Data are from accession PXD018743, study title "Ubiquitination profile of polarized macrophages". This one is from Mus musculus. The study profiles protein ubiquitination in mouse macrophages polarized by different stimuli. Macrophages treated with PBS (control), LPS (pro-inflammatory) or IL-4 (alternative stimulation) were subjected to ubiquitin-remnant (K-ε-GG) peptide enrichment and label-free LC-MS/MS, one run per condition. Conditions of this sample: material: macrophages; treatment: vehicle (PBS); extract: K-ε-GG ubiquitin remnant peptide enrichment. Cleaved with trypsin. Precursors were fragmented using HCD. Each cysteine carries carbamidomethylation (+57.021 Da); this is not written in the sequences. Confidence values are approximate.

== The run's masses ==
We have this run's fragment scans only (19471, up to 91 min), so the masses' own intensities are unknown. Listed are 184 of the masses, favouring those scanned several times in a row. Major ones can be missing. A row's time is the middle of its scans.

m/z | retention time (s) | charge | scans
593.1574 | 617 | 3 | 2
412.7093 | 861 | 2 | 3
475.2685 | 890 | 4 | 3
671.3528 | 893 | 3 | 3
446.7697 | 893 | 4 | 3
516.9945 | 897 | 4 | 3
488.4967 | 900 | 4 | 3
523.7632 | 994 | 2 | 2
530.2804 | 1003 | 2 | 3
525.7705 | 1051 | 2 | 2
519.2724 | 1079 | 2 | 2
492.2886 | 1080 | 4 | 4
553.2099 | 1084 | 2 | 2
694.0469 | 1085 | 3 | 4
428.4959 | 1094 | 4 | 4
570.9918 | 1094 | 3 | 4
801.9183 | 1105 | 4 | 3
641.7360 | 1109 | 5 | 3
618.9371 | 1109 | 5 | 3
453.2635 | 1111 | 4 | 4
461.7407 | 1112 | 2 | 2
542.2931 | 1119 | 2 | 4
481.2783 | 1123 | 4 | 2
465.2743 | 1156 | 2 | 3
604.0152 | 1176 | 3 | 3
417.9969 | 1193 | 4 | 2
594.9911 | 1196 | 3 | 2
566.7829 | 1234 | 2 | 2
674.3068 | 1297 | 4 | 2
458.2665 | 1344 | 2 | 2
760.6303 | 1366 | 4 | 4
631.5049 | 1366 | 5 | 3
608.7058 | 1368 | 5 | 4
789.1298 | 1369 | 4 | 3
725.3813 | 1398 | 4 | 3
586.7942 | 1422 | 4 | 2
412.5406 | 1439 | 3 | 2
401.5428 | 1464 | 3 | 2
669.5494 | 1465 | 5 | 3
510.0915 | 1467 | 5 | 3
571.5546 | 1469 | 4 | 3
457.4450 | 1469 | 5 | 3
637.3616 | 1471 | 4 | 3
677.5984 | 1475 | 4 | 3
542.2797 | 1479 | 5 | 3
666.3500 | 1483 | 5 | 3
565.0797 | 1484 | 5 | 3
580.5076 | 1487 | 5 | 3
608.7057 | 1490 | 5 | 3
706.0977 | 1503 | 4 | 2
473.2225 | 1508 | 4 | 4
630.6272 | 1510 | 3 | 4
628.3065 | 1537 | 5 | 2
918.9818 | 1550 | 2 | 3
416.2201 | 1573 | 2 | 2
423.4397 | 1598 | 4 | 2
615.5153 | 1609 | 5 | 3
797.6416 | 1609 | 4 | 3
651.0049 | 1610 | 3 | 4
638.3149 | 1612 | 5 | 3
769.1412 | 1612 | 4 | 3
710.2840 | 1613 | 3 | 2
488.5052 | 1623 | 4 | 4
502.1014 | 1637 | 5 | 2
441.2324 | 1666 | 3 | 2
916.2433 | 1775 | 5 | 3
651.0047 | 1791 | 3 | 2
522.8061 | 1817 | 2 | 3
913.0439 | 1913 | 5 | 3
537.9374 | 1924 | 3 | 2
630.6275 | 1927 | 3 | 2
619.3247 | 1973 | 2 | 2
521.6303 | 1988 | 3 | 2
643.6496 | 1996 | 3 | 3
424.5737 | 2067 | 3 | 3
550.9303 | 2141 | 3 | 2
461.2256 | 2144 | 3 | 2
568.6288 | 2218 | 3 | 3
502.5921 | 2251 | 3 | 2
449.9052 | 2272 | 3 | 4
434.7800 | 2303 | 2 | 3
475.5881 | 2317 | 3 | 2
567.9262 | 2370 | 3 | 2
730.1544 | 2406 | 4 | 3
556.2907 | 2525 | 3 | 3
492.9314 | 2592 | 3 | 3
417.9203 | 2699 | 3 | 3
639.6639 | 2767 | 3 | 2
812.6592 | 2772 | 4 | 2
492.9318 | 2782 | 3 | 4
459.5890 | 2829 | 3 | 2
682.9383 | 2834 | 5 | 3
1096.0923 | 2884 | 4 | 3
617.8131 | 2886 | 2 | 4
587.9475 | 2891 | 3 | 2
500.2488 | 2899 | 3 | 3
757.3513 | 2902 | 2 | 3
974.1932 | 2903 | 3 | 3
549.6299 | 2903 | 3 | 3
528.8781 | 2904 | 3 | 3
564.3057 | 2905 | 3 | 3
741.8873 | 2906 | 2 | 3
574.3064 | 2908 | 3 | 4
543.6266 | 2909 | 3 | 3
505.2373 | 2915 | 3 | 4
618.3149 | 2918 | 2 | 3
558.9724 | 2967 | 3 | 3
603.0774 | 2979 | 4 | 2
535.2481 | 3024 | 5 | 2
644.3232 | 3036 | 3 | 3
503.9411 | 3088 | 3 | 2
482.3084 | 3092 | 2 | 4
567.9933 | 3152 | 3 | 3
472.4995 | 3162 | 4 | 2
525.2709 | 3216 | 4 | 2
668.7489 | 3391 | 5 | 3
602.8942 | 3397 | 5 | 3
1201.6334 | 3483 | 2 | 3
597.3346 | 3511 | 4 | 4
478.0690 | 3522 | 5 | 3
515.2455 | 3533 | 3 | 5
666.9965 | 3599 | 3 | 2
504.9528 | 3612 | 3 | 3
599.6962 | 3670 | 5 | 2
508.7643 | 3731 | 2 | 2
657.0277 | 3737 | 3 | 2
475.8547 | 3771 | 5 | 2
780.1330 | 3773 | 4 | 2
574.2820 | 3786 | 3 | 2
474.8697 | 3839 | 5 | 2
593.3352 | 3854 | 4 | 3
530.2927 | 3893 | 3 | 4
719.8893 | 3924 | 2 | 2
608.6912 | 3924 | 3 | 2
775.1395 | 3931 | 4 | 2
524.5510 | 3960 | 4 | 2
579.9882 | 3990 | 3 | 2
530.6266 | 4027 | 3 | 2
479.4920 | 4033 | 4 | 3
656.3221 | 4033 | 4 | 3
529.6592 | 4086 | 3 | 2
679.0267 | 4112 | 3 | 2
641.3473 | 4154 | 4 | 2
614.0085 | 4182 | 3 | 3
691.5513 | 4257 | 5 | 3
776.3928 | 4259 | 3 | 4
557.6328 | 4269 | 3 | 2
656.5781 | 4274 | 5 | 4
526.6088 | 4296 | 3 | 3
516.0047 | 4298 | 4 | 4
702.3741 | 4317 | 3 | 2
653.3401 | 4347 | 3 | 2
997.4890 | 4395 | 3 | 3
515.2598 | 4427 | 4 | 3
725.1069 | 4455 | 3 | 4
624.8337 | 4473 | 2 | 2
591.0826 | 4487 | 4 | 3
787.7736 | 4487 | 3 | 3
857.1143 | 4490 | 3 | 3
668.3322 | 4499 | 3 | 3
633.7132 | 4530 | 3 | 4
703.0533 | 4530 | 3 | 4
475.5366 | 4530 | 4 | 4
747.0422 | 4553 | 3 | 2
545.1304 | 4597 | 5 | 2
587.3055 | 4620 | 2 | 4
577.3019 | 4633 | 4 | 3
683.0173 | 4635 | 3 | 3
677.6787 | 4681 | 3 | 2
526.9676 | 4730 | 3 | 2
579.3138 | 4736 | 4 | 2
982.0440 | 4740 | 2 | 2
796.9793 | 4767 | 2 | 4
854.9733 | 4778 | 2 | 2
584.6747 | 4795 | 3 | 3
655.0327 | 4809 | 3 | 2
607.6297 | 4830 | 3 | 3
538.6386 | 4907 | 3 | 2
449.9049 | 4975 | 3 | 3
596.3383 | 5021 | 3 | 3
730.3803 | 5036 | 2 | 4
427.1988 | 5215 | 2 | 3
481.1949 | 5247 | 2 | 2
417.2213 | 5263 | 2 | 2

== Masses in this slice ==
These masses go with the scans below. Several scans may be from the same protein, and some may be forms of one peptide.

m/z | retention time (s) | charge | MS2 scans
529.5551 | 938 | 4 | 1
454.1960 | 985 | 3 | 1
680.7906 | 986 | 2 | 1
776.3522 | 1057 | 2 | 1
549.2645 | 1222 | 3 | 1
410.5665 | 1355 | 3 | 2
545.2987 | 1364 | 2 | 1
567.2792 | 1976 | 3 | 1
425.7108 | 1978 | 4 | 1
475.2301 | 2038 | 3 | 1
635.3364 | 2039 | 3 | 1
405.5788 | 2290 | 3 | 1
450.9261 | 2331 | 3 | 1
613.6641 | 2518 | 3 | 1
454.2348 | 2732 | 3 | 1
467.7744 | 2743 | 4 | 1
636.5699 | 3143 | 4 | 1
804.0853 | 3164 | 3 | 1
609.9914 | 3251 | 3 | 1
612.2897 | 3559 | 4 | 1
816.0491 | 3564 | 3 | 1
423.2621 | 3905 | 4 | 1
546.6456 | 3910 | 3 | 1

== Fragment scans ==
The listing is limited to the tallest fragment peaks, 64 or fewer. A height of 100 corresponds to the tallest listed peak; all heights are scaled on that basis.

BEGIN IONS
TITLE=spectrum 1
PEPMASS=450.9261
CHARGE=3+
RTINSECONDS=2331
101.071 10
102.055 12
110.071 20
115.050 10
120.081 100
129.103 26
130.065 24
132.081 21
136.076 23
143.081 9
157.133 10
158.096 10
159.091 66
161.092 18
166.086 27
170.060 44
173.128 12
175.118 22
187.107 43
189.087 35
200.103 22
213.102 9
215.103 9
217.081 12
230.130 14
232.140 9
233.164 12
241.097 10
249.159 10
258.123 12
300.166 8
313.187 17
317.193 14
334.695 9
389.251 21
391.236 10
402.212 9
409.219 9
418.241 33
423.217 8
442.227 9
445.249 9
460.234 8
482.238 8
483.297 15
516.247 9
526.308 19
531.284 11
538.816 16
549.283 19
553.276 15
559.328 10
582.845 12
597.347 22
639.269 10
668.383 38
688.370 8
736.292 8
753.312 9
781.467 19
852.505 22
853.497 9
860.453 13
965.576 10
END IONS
ID: WAQLAIAAHK[+114.0429]K [95%]
Fragment ions: 101.071 Q immonium, 110.071 H immonium, 129.103 y1-H2O+, 159.091 W immonium, 230.130 a2+, 258.123 b2+, 313.187 int. AQL, 334.695 y5++, 389.251 y2+, 391.236 y6++, 418.241 y7-NH3++, 445.249 parent-NH3+++, 482.238 b4-NH3+, 483.297 y8++, 526.308 y3+, 538.816 y9-NH3++, 553.276 b5-NH3+, 582.845 y10++, 597.347 y4+, 668.383 y5+, 781.467 y6+, 852.505 y7+

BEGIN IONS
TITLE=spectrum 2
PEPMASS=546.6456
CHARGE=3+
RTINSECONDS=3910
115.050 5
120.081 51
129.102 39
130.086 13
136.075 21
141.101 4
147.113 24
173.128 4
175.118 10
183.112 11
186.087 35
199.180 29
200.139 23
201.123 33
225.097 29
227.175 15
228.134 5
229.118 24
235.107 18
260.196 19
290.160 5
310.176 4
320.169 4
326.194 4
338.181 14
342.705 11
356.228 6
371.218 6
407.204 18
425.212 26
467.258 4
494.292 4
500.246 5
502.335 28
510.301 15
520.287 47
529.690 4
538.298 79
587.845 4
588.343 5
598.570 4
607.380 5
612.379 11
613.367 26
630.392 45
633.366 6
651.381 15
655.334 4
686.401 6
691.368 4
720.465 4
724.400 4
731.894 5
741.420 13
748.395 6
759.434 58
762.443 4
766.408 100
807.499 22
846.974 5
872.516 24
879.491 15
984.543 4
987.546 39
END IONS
ID: HSLSLLDLEQK[+114.0429]LK [99%]
Fragment ions: 129.102 y1-H2O+, 130.086 y1-NH3+, 147.113 y1+, 173.128 int. SL-CO, 183.112 int. SL-H2O, 199.180 int. LL-CO, 201.123 int. SL, 225.097 b2+, 227.175 int. LL, 229.118 int. LD, 260.196 y2+, 320.169 b3-H2O+, 326.194 b6++, 338.181 b3+, 356.228 int. K[+114.0429]L, 371.218 y5-H2O++, 407.204 b4-H2O+, 425.212 b4+, 500.246 int. EQK[+114.0429], 502.335 y3+, 510.301 a5+, 520.287 b5-H2O+, 538.298 b5+, 612.379 y4-H2O+, 613.367 y4-NH3+, 630.392 y4+, 633.366 b6-H2O+, 651.381 b6+, 741.420 y5-H2O+, 748.395 b7-H2O+, 759.434 y5+, 766.408 b7+, 872.516 y6+, 879.491 b8+, 987.546 y7+

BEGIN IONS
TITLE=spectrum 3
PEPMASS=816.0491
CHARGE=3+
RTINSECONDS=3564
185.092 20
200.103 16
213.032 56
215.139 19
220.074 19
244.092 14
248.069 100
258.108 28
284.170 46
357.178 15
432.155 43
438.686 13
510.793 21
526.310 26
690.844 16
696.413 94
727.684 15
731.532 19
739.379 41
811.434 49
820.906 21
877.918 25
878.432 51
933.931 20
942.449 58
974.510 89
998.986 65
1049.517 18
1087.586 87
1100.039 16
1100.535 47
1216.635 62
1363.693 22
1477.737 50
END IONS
ID: SCTTLENYNFELYDGLK[+114.0429]HK [99%]
Fragment ions: 215.139 int. TL, 220.074 a2+, 244.092 int. EN, 248.069 b2+, 284.170 y2+, 357.178 int. LEN, 432.155 b4-H2O+, 526.310 y3+, 696.413 y5+, 739.379 y11++, 811.434 y6+, 820.906 y12++, 877.918 y13++, 933.931 y14-NH3++, 942.449 y14++, 974.510 y7+, 998.986 y15++, 1049.517 y16++, 1087.586 y8+, 1100.039 y17++, 1216.635 y9+, 1363.693 y10+, 1477.737 y11+

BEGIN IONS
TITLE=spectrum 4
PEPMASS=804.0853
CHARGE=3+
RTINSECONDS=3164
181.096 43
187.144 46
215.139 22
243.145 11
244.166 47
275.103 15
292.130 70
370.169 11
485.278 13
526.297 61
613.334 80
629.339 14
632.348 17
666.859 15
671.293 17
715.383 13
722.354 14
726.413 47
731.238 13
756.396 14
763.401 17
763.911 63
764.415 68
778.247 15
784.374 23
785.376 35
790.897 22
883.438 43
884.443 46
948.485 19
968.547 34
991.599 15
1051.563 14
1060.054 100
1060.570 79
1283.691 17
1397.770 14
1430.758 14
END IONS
ID: YQGTAENHLIDSIK[+114.0429]LSPGQPK [90%]
Fragment ions: 244.166 y2+, 275.103 b2-NH3+, 292.130 b2+, 370.169 int. SPGQ, 526.297 y5+, 613.334 y6+, 726.413 y7+, 968.547 y8+, 1060.054 y19++, 1283.691 y11+

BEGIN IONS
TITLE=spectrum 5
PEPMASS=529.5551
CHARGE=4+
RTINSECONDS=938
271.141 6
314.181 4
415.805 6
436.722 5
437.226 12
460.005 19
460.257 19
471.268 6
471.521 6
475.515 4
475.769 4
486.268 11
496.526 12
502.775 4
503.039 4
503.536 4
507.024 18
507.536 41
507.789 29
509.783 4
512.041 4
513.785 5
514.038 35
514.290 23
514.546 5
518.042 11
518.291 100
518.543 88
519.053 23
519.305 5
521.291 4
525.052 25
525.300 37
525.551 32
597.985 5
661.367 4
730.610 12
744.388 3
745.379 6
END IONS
ID: unidentified

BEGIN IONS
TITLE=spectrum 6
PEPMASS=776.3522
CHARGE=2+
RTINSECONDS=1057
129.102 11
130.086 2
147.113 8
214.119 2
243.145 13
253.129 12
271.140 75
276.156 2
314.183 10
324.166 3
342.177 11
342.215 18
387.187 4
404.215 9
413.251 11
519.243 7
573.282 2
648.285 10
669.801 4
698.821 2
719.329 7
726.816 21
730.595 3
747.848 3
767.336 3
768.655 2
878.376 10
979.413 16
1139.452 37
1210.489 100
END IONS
ID: VK[+114.0429]ACTTEEDQEK [99%]
Fragment ions: 129.102 y1-H2O+, 130.086 y1-NH3+, 147.113 y1+, 276.156 y2+, 314.183 int. K[+114.0429]A, 342.215 b2+, 387.187 y3-NH3+, 404.215 y3+, 413.251 b3+, 519.243 y4+, 573.282 b4+, 648.285 y5+, 726.816 y11++, 878.376 y7+, 979.413 y8+, 1139.452 y9+, 1210.489 y10+

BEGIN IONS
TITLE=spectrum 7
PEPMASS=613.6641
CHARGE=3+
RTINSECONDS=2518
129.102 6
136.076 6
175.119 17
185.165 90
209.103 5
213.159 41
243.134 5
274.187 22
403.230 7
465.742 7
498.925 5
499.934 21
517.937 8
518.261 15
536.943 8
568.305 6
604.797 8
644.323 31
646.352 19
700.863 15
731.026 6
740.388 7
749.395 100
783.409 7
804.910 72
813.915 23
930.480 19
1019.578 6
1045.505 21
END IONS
ID: VIEPLK[+114.0429]DFHKDEVR [99%]
Fragment ions: 175.119 y1+, 185.165 a2+, 213.159 b2+, 243.134 int. IE, 274.187 y2+, 403.230 y3+, 465.742 y7++, 499.934 y11+++, 518.261 y4+, 568.305 int. PLK[+114.0429]D, 644.323 y9++, 646.352 y5+, 700.863 y10++, 740.388 y11-H2O++, 749.395 y11++, 783.409 y6+, 804.910 y12-H2O++, 813.915 y12++, 930.480 y7+, 1045.505 y8+

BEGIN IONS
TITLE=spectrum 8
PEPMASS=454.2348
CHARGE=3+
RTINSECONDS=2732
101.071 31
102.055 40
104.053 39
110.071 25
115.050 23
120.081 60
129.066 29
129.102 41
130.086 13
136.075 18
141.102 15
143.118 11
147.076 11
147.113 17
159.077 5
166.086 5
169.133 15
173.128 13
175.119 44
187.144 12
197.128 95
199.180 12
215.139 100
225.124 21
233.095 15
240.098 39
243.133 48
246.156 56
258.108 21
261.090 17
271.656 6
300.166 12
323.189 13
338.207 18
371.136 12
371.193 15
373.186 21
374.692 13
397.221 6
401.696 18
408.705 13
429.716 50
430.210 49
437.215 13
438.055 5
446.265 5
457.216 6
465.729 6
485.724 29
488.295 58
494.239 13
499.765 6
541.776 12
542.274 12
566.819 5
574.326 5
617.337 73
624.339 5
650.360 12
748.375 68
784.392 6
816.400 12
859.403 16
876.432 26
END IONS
ID: ELLEQMEK[+114.0429]AR [99%]
Fragment ions: 101.071 Q immonium, 102.055 a1+, 104.053 M immonium, 175.119 y1+, 215.139 a2+, 225.124 b2-H2O+, 233.095 int. ME-CO, 240.098 int. EQ-H2O, 243.133 b2+, 246.156 y2+, 258.108 int. EQ, 261.090 int. ME, 300.166 y4-H2O++, 338.207 b3-H2O+, 371.193 int. LEQ, 374.692 y5++, 429.716 y6-H2O++, 430.210 y6-NH3++, 488.295 y3+, 494.239 y7-H2O++, 617.337 y4+, 748.375 y5+, 859.403 y6-NH3+, 876.432 y6+

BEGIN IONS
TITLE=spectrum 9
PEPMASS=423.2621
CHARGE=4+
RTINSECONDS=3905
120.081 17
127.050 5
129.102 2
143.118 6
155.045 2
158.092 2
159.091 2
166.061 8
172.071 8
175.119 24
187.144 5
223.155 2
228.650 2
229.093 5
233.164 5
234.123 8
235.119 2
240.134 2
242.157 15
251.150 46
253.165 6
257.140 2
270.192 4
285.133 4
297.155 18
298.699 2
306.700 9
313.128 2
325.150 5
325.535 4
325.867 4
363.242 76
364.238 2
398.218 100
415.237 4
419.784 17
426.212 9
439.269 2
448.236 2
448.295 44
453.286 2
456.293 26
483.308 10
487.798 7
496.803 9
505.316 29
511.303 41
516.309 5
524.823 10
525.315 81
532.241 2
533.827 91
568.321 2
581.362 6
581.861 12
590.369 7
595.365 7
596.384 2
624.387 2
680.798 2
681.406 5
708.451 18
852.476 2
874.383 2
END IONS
ID: LHFIIGNGILRPALR [99%]
Fragment ions: 120.081 F immonium, 158.092 y1-NH3+, 172.071 int. GN, 175.119 y1+, 223.155 a2+, 228.650 y4++, 229.093 int. GNG, 251.150 b2+, 257.140 int. HF-CO, 270.192 y2-H2O+, 285.133 int. HF, 306.700 y5++, 363.242 y6++, 398.218 b3+, 419.784 y7++, 439.269 y4-NH3+, 448.295 y8++, 456.293 y4+, 483.308 a4+, 496.803 y9-NH3++, 505.316 y9++, 511.303 b4+, 525.315 y10-NH3++, 533.827 y10++, 581.861 y11-NH3++, 590.369 y11++, 595.365 y5-NH3+, 624.387 b5+, 681.406 b6+, 708.451 y6-NH3+, 852.476 b8+

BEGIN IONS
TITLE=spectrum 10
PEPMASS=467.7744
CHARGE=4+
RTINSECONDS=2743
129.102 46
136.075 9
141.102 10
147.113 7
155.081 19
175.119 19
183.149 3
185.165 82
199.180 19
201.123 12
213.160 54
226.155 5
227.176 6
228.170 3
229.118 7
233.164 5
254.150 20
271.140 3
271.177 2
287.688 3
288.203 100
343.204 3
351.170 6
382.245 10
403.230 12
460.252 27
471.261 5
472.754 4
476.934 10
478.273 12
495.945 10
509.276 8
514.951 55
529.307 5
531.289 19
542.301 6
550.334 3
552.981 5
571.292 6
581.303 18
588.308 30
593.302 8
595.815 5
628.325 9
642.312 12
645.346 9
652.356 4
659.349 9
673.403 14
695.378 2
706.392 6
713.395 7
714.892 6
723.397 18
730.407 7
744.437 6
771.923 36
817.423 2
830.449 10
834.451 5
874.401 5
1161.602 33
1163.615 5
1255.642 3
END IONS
ID: VLLPGVKPAYK[+114.0429]QGDLR [99%]
Fragment ions: 136.075 Y immonium, 155.081 int. PG, 175.119 y1+, 185.165 a2+, 199.180 int. LL-CO, 201.123 int. DL-CO, 213.160 b2+, 226.155 int. KP, 227.176 int. LL, 228.170 int. VK, 229.118 int. DL, 254.150 int. PGV, 271.177 y2-NH3+, 288.203 y2+, 382.245 int. PGVK, 403.230 y3+, 460.252 y4+, 514.951 y13+++, 550.334 int. PGVKPA, 581.303 y9++, 588.308 y5+, 645.346 y10++, 723.397 y12++, 771.923 y13++, 830.449 y6+, 1161.602 y9+

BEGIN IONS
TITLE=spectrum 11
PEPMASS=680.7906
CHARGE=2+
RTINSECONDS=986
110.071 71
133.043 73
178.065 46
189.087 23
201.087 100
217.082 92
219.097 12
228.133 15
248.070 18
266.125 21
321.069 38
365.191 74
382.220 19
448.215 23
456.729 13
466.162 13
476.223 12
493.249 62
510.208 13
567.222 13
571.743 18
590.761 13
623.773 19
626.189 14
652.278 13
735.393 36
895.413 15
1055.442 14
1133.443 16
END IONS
ID: INHQK[+114.0429]CCSEA [99%]
Fragment ions: 110.071 H immonium, 133.043 C(cam) immonium, 189.087 int. SE-CO, 201.087 y2-H2O+, 217.082 int. SE, 219.097 y2+, 228.133 b2+, 248.070 int. CS, 266.125 int. HQ, 321.069 int. CC, 365.191 b3+, 448.215 b6++, 466.162 y4+, 476.223 b4-NH3+, 493.249 b4+, 567.222 y8++, 571.743 b8++, 626.189 y5+, 735.393 b5+, 895.413 b6+, 1055.442 b7+, 1133.443 y8+

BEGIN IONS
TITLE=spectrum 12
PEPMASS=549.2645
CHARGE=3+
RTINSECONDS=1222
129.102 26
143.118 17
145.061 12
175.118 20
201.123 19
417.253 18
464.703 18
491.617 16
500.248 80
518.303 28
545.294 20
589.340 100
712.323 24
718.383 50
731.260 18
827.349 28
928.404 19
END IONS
ID: IRDDPDDTEATK[+114.0429]R [99%]
Fragment ions: 175.118 y1+, 417.253 y2+, 464.703 b8++, 500.248 b4+, 518.303 y3+, 589.340 y4+, 712.323 b6+, 718.383 y5+, 827.349 b7+, 928.404 b8+

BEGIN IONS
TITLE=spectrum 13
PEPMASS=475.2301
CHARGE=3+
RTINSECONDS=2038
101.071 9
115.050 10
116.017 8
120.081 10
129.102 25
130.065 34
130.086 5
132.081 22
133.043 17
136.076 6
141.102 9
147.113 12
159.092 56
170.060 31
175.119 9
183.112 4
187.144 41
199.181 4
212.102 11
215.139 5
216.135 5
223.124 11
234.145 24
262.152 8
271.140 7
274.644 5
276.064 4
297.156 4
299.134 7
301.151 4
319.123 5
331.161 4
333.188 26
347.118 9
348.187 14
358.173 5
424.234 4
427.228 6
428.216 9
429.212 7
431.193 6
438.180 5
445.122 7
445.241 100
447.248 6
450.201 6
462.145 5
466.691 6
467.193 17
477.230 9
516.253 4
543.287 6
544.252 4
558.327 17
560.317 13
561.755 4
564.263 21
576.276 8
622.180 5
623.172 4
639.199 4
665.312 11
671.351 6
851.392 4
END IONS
ID: AK[+114.0429]DFCQNIASR [90%]
Fragment ions: 101.071 Q immonium, 120.081 F immonium, 133.043 C(cam) immonium, 175.119 y1+, 262.152 y2+, 297.156 b2-NH3+, 333.188 y3+, 429.212 b3+, 543.287 y5-NH3+, 560.317 y5+, 576.276 b4+, 671.351 y6-NH3+

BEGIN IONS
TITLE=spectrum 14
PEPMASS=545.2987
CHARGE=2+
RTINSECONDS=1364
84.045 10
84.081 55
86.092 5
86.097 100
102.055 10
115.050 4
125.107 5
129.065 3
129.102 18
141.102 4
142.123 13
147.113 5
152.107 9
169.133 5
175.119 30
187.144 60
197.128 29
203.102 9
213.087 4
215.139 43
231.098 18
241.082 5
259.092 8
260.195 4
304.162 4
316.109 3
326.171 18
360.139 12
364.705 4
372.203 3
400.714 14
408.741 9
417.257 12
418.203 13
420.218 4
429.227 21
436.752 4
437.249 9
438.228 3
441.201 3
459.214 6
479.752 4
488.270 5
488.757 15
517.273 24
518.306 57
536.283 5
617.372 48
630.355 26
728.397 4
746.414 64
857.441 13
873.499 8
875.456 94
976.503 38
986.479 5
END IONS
ID: LTEEVTK[+114.0429]R [99%]
Fragment ions: 84.045 E-H2O immonium, 86.097 L/I immonium, 102.055 E immonium, 175.119 y1+, 187.144 a2+, 197.128 b2-H2O+, 203.102 int. TE-CO, 213.087 int. TE-H2O, 215.139 b2+, 231.098 int. TE, 241.082 int. EE-H2O, 259.092 int. EE, 326.171 b3-H2O+, 360.139 int. TEE, 364.705 y5-H2O++, 417.257 y2+, 429.227 y6-H2O++, 438.228 y6++, 479.752 y7-H2O++, 488.757 y7++, 518.306 y3+, 617.372 y4+, 728.397 y5-H2O+, 746.414 y5+, 857.441 y6-H2O+, 875.456 y6+, 976.503 y7+

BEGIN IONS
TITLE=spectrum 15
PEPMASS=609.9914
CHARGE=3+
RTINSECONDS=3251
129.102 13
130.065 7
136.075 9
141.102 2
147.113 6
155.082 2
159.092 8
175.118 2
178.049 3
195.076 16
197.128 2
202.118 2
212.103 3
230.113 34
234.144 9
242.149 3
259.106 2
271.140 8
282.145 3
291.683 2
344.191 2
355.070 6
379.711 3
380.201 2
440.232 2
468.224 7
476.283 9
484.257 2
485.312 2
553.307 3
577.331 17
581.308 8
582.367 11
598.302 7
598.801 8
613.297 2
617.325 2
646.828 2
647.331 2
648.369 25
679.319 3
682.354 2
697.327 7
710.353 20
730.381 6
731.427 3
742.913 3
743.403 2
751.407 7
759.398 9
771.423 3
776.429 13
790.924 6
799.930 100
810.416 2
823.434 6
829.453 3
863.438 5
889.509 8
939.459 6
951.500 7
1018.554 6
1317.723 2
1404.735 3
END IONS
ID: TQPPSWLELQATK[+114.0429]SK [99%]
Fragment ions: 129.102 y1-H2O+, 147.113 y1+, 159.092 W immonium, 202.118 a2+, 212.103 b2-H2O+, 230.113 b2+, 234.144 y2+, 242.149 int. LQ, 282.145 int. PPS, 344.191 int. TK[+114.0429], 379.711 y6-H2O++, 380.201 y6-NH3++, 468.224 int. PPSW, 476.283 y3+, 484.257 int. PSWL, 577.331 y4+, 581.308 int. PPSWL, 613.297 int. PSWLE, 648.369 y5+, 679.319 b6-H2O+, 697.327 b6+, 710.353 int. PPSWLE, 751.407 y12++, 759.398 y6-NH3+, 776.429 y6+, 790.924 y13-H2O++, 799.930 y13++, 810.416 b7+, 889.509 y7+, 939.459 b8+, 1018.554 y8+, 1317.723 y10+, 1404.735 y11+

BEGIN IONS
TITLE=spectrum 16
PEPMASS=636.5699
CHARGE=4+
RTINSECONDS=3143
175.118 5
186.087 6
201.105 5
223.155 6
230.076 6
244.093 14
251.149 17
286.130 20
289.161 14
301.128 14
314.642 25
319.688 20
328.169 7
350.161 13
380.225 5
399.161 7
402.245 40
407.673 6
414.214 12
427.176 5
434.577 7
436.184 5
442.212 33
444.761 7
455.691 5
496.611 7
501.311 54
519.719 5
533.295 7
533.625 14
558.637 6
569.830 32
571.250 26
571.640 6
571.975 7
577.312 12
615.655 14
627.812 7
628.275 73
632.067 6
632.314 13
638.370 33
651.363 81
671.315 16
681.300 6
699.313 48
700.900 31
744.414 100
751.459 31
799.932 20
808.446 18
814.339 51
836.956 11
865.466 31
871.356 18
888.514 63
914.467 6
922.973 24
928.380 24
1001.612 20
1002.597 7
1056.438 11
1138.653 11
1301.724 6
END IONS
ID: unidentified

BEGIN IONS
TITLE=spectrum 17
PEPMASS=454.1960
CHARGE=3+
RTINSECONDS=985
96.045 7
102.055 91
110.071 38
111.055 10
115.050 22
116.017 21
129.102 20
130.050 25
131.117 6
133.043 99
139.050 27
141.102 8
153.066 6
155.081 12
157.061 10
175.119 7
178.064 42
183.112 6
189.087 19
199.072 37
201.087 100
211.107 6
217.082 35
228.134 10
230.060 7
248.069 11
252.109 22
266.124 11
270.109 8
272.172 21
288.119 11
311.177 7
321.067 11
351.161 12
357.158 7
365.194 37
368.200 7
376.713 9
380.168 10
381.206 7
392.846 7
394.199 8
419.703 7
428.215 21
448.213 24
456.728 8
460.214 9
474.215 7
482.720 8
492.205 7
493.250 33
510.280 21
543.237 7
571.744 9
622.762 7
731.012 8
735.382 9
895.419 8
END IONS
The same neutral mass as scan 11, in a different charge state and at about the same time. The peaks in common include scan 11's b2+, b3+, b4+, b5+, b6+, b6++ and b8++.
ID: INHQK[+114.0429]CCSEA [99%]
Fragment ions: 102.055 E immonium, 110.071 H immonium, 133.043 C(cam) immonium, 201.087 y2-H2O+, 211.107 b2-NH3+, 228.134 b2+, 288.119 y3-H2O+, 365.194 b3+, 368.200 b5++, 380.168 int. NHQ, 448.213 b6++, 493.250 b4+, 571.744 b8++, 735.382 b5+, 895.419 b6+

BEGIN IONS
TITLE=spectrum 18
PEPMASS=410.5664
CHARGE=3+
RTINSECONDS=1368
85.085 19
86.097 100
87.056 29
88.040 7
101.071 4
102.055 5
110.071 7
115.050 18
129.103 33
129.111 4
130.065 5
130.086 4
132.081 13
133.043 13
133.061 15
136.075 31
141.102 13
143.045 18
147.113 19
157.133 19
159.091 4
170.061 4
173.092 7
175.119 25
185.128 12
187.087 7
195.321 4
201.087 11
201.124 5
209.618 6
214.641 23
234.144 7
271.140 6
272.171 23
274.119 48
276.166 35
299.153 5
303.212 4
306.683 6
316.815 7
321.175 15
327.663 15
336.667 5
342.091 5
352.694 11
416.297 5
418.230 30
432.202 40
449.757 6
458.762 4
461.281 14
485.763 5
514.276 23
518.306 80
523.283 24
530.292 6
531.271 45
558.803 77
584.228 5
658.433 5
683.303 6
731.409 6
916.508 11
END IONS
ID: LAEEEK[+114.0429]LRK [99%]
Fragment ions: 86.097 L/I immonium, 102.055 E immonium, 129.103 y1-H2O+, 130.086 y1-NH3+, 147.113 y1+, 157.133 a2+, 185.128 b2+, 303.212 y2+, 416.297 y3+, 449.757 y6-H2O++, 458.762 y6++, 514.276 y7-H2O++, 523.283 y7++, 558.803 y8++, 658.433 y4+, 916.508 y6+

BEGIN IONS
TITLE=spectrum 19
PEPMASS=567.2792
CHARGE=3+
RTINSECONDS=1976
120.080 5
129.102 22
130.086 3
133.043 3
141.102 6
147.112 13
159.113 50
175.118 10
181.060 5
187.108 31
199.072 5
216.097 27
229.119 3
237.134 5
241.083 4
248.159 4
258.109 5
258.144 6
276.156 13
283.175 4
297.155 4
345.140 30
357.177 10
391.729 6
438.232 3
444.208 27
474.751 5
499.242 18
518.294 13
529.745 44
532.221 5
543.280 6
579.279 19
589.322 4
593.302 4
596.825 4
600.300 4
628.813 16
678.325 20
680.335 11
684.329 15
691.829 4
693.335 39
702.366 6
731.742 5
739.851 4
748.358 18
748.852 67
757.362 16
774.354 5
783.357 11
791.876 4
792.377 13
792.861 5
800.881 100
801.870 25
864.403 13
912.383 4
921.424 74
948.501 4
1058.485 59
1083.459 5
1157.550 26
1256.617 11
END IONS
ID: VSQEVVHGWCK[+114.0429]EK [99%]
Fragment ions: 129.102 y1-H2O+, 130.086 y1-NH3+, 133.043 C(cam) immonium, 147.112 y1+, 159.113 a2+, 187.108 b2+, 216.097 int. SQ, 229.119 int. EV, 237.134 int. VH, 258.109 int. QE, 258.144 y2-H2O+, 276.156 y2+, 297.155 b3-H2O+, 345.140 int. SQE, 357.177 int. QEV, 444.208 b4+, 518.294 y3+, 529.745 y7++, 532.221 int. CK[+114.0429]E, 543.280 b5+, 579.279 y8++, 628.813 y9++, 678.325 y4+, 684.329 y10-H2O++, 693.335 y10++, 748.358 y11-H2O++, 748.852 y11-NH3++, 757.362 y11++, 791.876 y12-H2O++, 800.881 y12++, 864.403 y5+, 921.424 y6+, 1058.485 y7+, 1157.550 y8+, 1256.617 y9+

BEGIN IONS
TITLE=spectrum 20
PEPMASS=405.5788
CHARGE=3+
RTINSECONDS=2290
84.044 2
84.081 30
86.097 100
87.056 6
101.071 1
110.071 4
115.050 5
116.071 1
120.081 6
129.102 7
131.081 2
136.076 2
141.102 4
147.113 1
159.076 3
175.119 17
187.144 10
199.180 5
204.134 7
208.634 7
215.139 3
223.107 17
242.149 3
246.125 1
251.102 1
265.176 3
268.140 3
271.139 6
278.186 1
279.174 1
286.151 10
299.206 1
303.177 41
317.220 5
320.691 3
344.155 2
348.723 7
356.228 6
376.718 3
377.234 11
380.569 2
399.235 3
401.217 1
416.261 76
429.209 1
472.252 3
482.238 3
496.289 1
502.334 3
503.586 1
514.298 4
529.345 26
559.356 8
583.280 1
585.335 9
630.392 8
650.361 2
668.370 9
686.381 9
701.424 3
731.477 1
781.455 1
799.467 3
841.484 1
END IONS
ID: LK[+114.0429]SAATLIQR [99%]
Fragment ions: 84.044 Q-NH3 immonium, 86.097 L/I immonium, 101.071 Q immonium, 131.081 int. SA-CO, 159.076 int. SA, 175.119 y1+, 187.144 int. TL-CO, 208.634 y3++, 215.139 int. TL, 242.149 int. IQ, 265.176 y4++, 286.151 y2-NH3+, 303.177 y2+, 356.228 b2+, 399.235 y3-NH3+, 401.217 int. K[+114.0429]SA, 416.261 y3+, 472.252 int. K[+114.0429]SAA, 496.289 b4-H2O+, 514.298 b4+, 529.345 y4+, 585.335 b5+, 630.392 y5+, 668.370 b6-H2O+, 686.381 b6+, 701.424 y6+, 781.455 b7-H2O+, 799.467 b7+, 841.484 y8-H2O+

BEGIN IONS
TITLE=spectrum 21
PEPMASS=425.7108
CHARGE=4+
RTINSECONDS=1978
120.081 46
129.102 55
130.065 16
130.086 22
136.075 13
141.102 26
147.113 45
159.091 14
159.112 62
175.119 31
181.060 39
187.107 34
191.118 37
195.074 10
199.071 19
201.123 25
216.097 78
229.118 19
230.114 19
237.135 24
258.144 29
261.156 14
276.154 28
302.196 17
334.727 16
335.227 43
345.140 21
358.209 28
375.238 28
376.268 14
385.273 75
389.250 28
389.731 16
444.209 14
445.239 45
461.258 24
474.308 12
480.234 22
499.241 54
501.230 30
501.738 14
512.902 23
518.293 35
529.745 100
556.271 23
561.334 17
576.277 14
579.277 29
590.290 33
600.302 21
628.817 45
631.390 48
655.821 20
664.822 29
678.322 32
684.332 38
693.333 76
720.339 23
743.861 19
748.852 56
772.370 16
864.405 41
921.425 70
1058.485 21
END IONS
Same neutral mass as scan 19, in a different charge state and at about the same time. Recurring here: that scan's y4+, y5+, y6+, y7+, y7++, y8++, y9++ and y10++.
ID: VSQEVVHGWCK[+114.0429]EK [99%]
Fragment ions: 129.102 y1-H2O+, 130.086 y1-NH3+, 147.113 y1+, 159.091 W immonium, 159.112 a2+, 187.107 b2+, 258.144 y2-H2O+, 276.154 y2+, 345.140 int. SQE, 444.209 b4+, 480.234 int. VHGW, 518.293 y3+, 529.745 y7++, 579.277 y8++, 628.817 y9++, 678.322 y4+, 684.332 y10-H2O++, 693.333 y10++, 748.852 y11-NH3++, 864.405 y5+, 921.425 y6+, 1058.485 y7+

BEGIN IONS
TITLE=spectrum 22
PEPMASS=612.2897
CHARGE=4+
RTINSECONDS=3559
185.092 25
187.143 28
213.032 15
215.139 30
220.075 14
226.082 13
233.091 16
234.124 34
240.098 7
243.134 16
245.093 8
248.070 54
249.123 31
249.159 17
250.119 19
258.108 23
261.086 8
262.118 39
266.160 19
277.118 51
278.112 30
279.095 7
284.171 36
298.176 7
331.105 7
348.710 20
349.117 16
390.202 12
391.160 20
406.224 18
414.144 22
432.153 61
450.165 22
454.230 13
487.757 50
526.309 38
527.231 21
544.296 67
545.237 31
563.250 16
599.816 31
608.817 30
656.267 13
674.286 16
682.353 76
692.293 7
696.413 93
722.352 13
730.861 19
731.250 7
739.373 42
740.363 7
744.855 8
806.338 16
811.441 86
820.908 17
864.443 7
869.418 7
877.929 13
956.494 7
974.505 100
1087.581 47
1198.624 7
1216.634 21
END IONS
Same neutral mass as scan 3, in a different charge state and at about the same time. Shared peaks include that scan's y5+, y6+, y7+, y8+, y9+, y11++, y12++ and y13++.
ID: SCTTLENYNFELYDGLK[+114.0429]HK [99%]
Fragment ions: 187.143 int. TL-CO, 215.139 int. TL, 220.075 a2+, 234.124 int. NF-CO, 243.134 int. LE, 248.070 b2+, 249.123 int. FE-CO, 250.119 int. NY-CO, 262.118 int. NF, 266.160 y2-H2O+, 277.118 int. FE, 278.112 int. NY, 279.095 int. YD, 284.171 y2+, 331.105 b3-H2O+, 348.710 y5++, 349.117 b3+, 390.202 int. FEL, 391.160 int. NFE, 406.224 y6++, 432.153 b4-H2O+, 450.165 b4+, 487.757 y7++, 526.309 y3+, 544.296 y8++, 545.237 b5-H2O+, 563.250 b5+, 599.816 y9-H2O++, 608.817 y9++, 674.286 b6-H2O+, 682.353 y10++, 692.293 b6+, 696.413 y5+, 730.861 y11-NH3++, 739.373 y11++, 806.338 b7+, 811.441 y6+, 820.908 y12++, 869.418 y13-NH3++, 877.929 y13++, 956.494 y7-H2O+, 974.505 y7+, 1087.581 y8+, 1198.624 y9-H2O+, 1216.634 y9+

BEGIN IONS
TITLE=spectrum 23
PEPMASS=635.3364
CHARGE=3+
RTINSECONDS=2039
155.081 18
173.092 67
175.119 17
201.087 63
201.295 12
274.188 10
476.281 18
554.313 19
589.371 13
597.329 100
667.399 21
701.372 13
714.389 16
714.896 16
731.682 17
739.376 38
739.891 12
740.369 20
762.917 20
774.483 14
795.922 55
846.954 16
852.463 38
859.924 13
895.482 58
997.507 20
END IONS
ID: AELIK[+114.0429]THHNDTELIR [90%]
Fragment ions: 173.092 a2+, 175.119 y1+, 201.087 b2+, 739.376 y11++, 795.922 y12++, 852.463 y13++, 997.507 y8+

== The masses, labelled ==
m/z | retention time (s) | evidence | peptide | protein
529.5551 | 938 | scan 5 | no label | -
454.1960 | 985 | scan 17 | INHQK[+114.0429]CCSEA | Nrp2
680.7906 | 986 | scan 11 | INHQK[+114.0429]CCSEA | Nrp2
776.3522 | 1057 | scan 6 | VK[+114.0429]ACTTEEDQEK | Gmps
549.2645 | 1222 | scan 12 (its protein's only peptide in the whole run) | IRDDPDDTEATK[+114.0429]R | Smox (rests on one peptide)
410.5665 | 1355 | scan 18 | LAEEEK[+114.0429]LRK | Myo7a
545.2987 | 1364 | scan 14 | LTEEVTK[+114.0429]R | Myo7a
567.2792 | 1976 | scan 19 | VSQEVVHGWCK[+114.0429]EK | Rab7b
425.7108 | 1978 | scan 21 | VSQEVVHGWCK[+114.0429]EK | Rab7b
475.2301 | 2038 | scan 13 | AK[+114.0429]DFCQNIASR | Myo7a
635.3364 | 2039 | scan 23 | AELIK[+114.0429]THHNDTELIR | Gmps
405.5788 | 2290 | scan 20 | LK[+114.0429]SAATLIQR | Myo7a
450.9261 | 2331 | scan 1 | WAQLAIAAHK[+114.0429]K | Myo7a
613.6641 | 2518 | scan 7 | VIEPLK[+114.0429]DFHKDEVR | Gmps
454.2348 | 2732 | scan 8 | ELLEQMEK[+114.0429]AR | Myo7a
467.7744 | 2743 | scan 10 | VLLPGVKPAYK[+114.0429]QGDLR | Myo7a
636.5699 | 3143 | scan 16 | no label | -
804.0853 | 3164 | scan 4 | YQGTAENHLIDSIK[+114.0429]LSPGQPK | Rab7b
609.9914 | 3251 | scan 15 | TQPPSWLELQATK[+114.0429]SK | Myo7a
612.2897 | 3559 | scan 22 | SCTTLENYNFELYDGLK[+114.0429]HK | Nrp2
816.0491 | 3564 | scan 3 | SCTTLENYNFELYDGLK[+114.0429]HK | Nrp2
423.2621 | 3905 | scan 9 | LHFIIGNGILRPALR | Myo7a
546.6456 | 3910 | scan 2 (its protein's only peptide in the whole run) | HSLSLLDLEQK[+114.0429]LK | Pex3 (rests on one peptide)

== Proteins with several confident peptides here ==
- Scans 1, 8, 9, 10, 13, 14, 15, 18 and 20: 9 peptides of Unconventional myosin-VIIa (Myo7a, P97479). These scans cover residues 687-702, 767-776, 874-882, 924-933, 1122-1129, 1154-1168, 1241-1255, 1431-1441 and 1924-1934 of its 2215 residues.
- Scans 3, 11, 17 and 22: 2 peptides of Neuropilin-2 (Nrp2, O35375). These scans cover residues 901-919 and 922-931 of its 931 residues.
- Scans 4, 19 and 21: 2 peptides of Ras-related protein Rab-7b (Rab7b, Q8VEA8). These scans cover residues 133-145 and 175-195 of its 199 residues.
- Scans 6, 7 and 23: 3 peptides of GMP synthase [glutamine-hydrolyzing] (Gmps, Q3THK7). These scans cover residues 385-399, 407-420 and 486-497 of its 693 residues.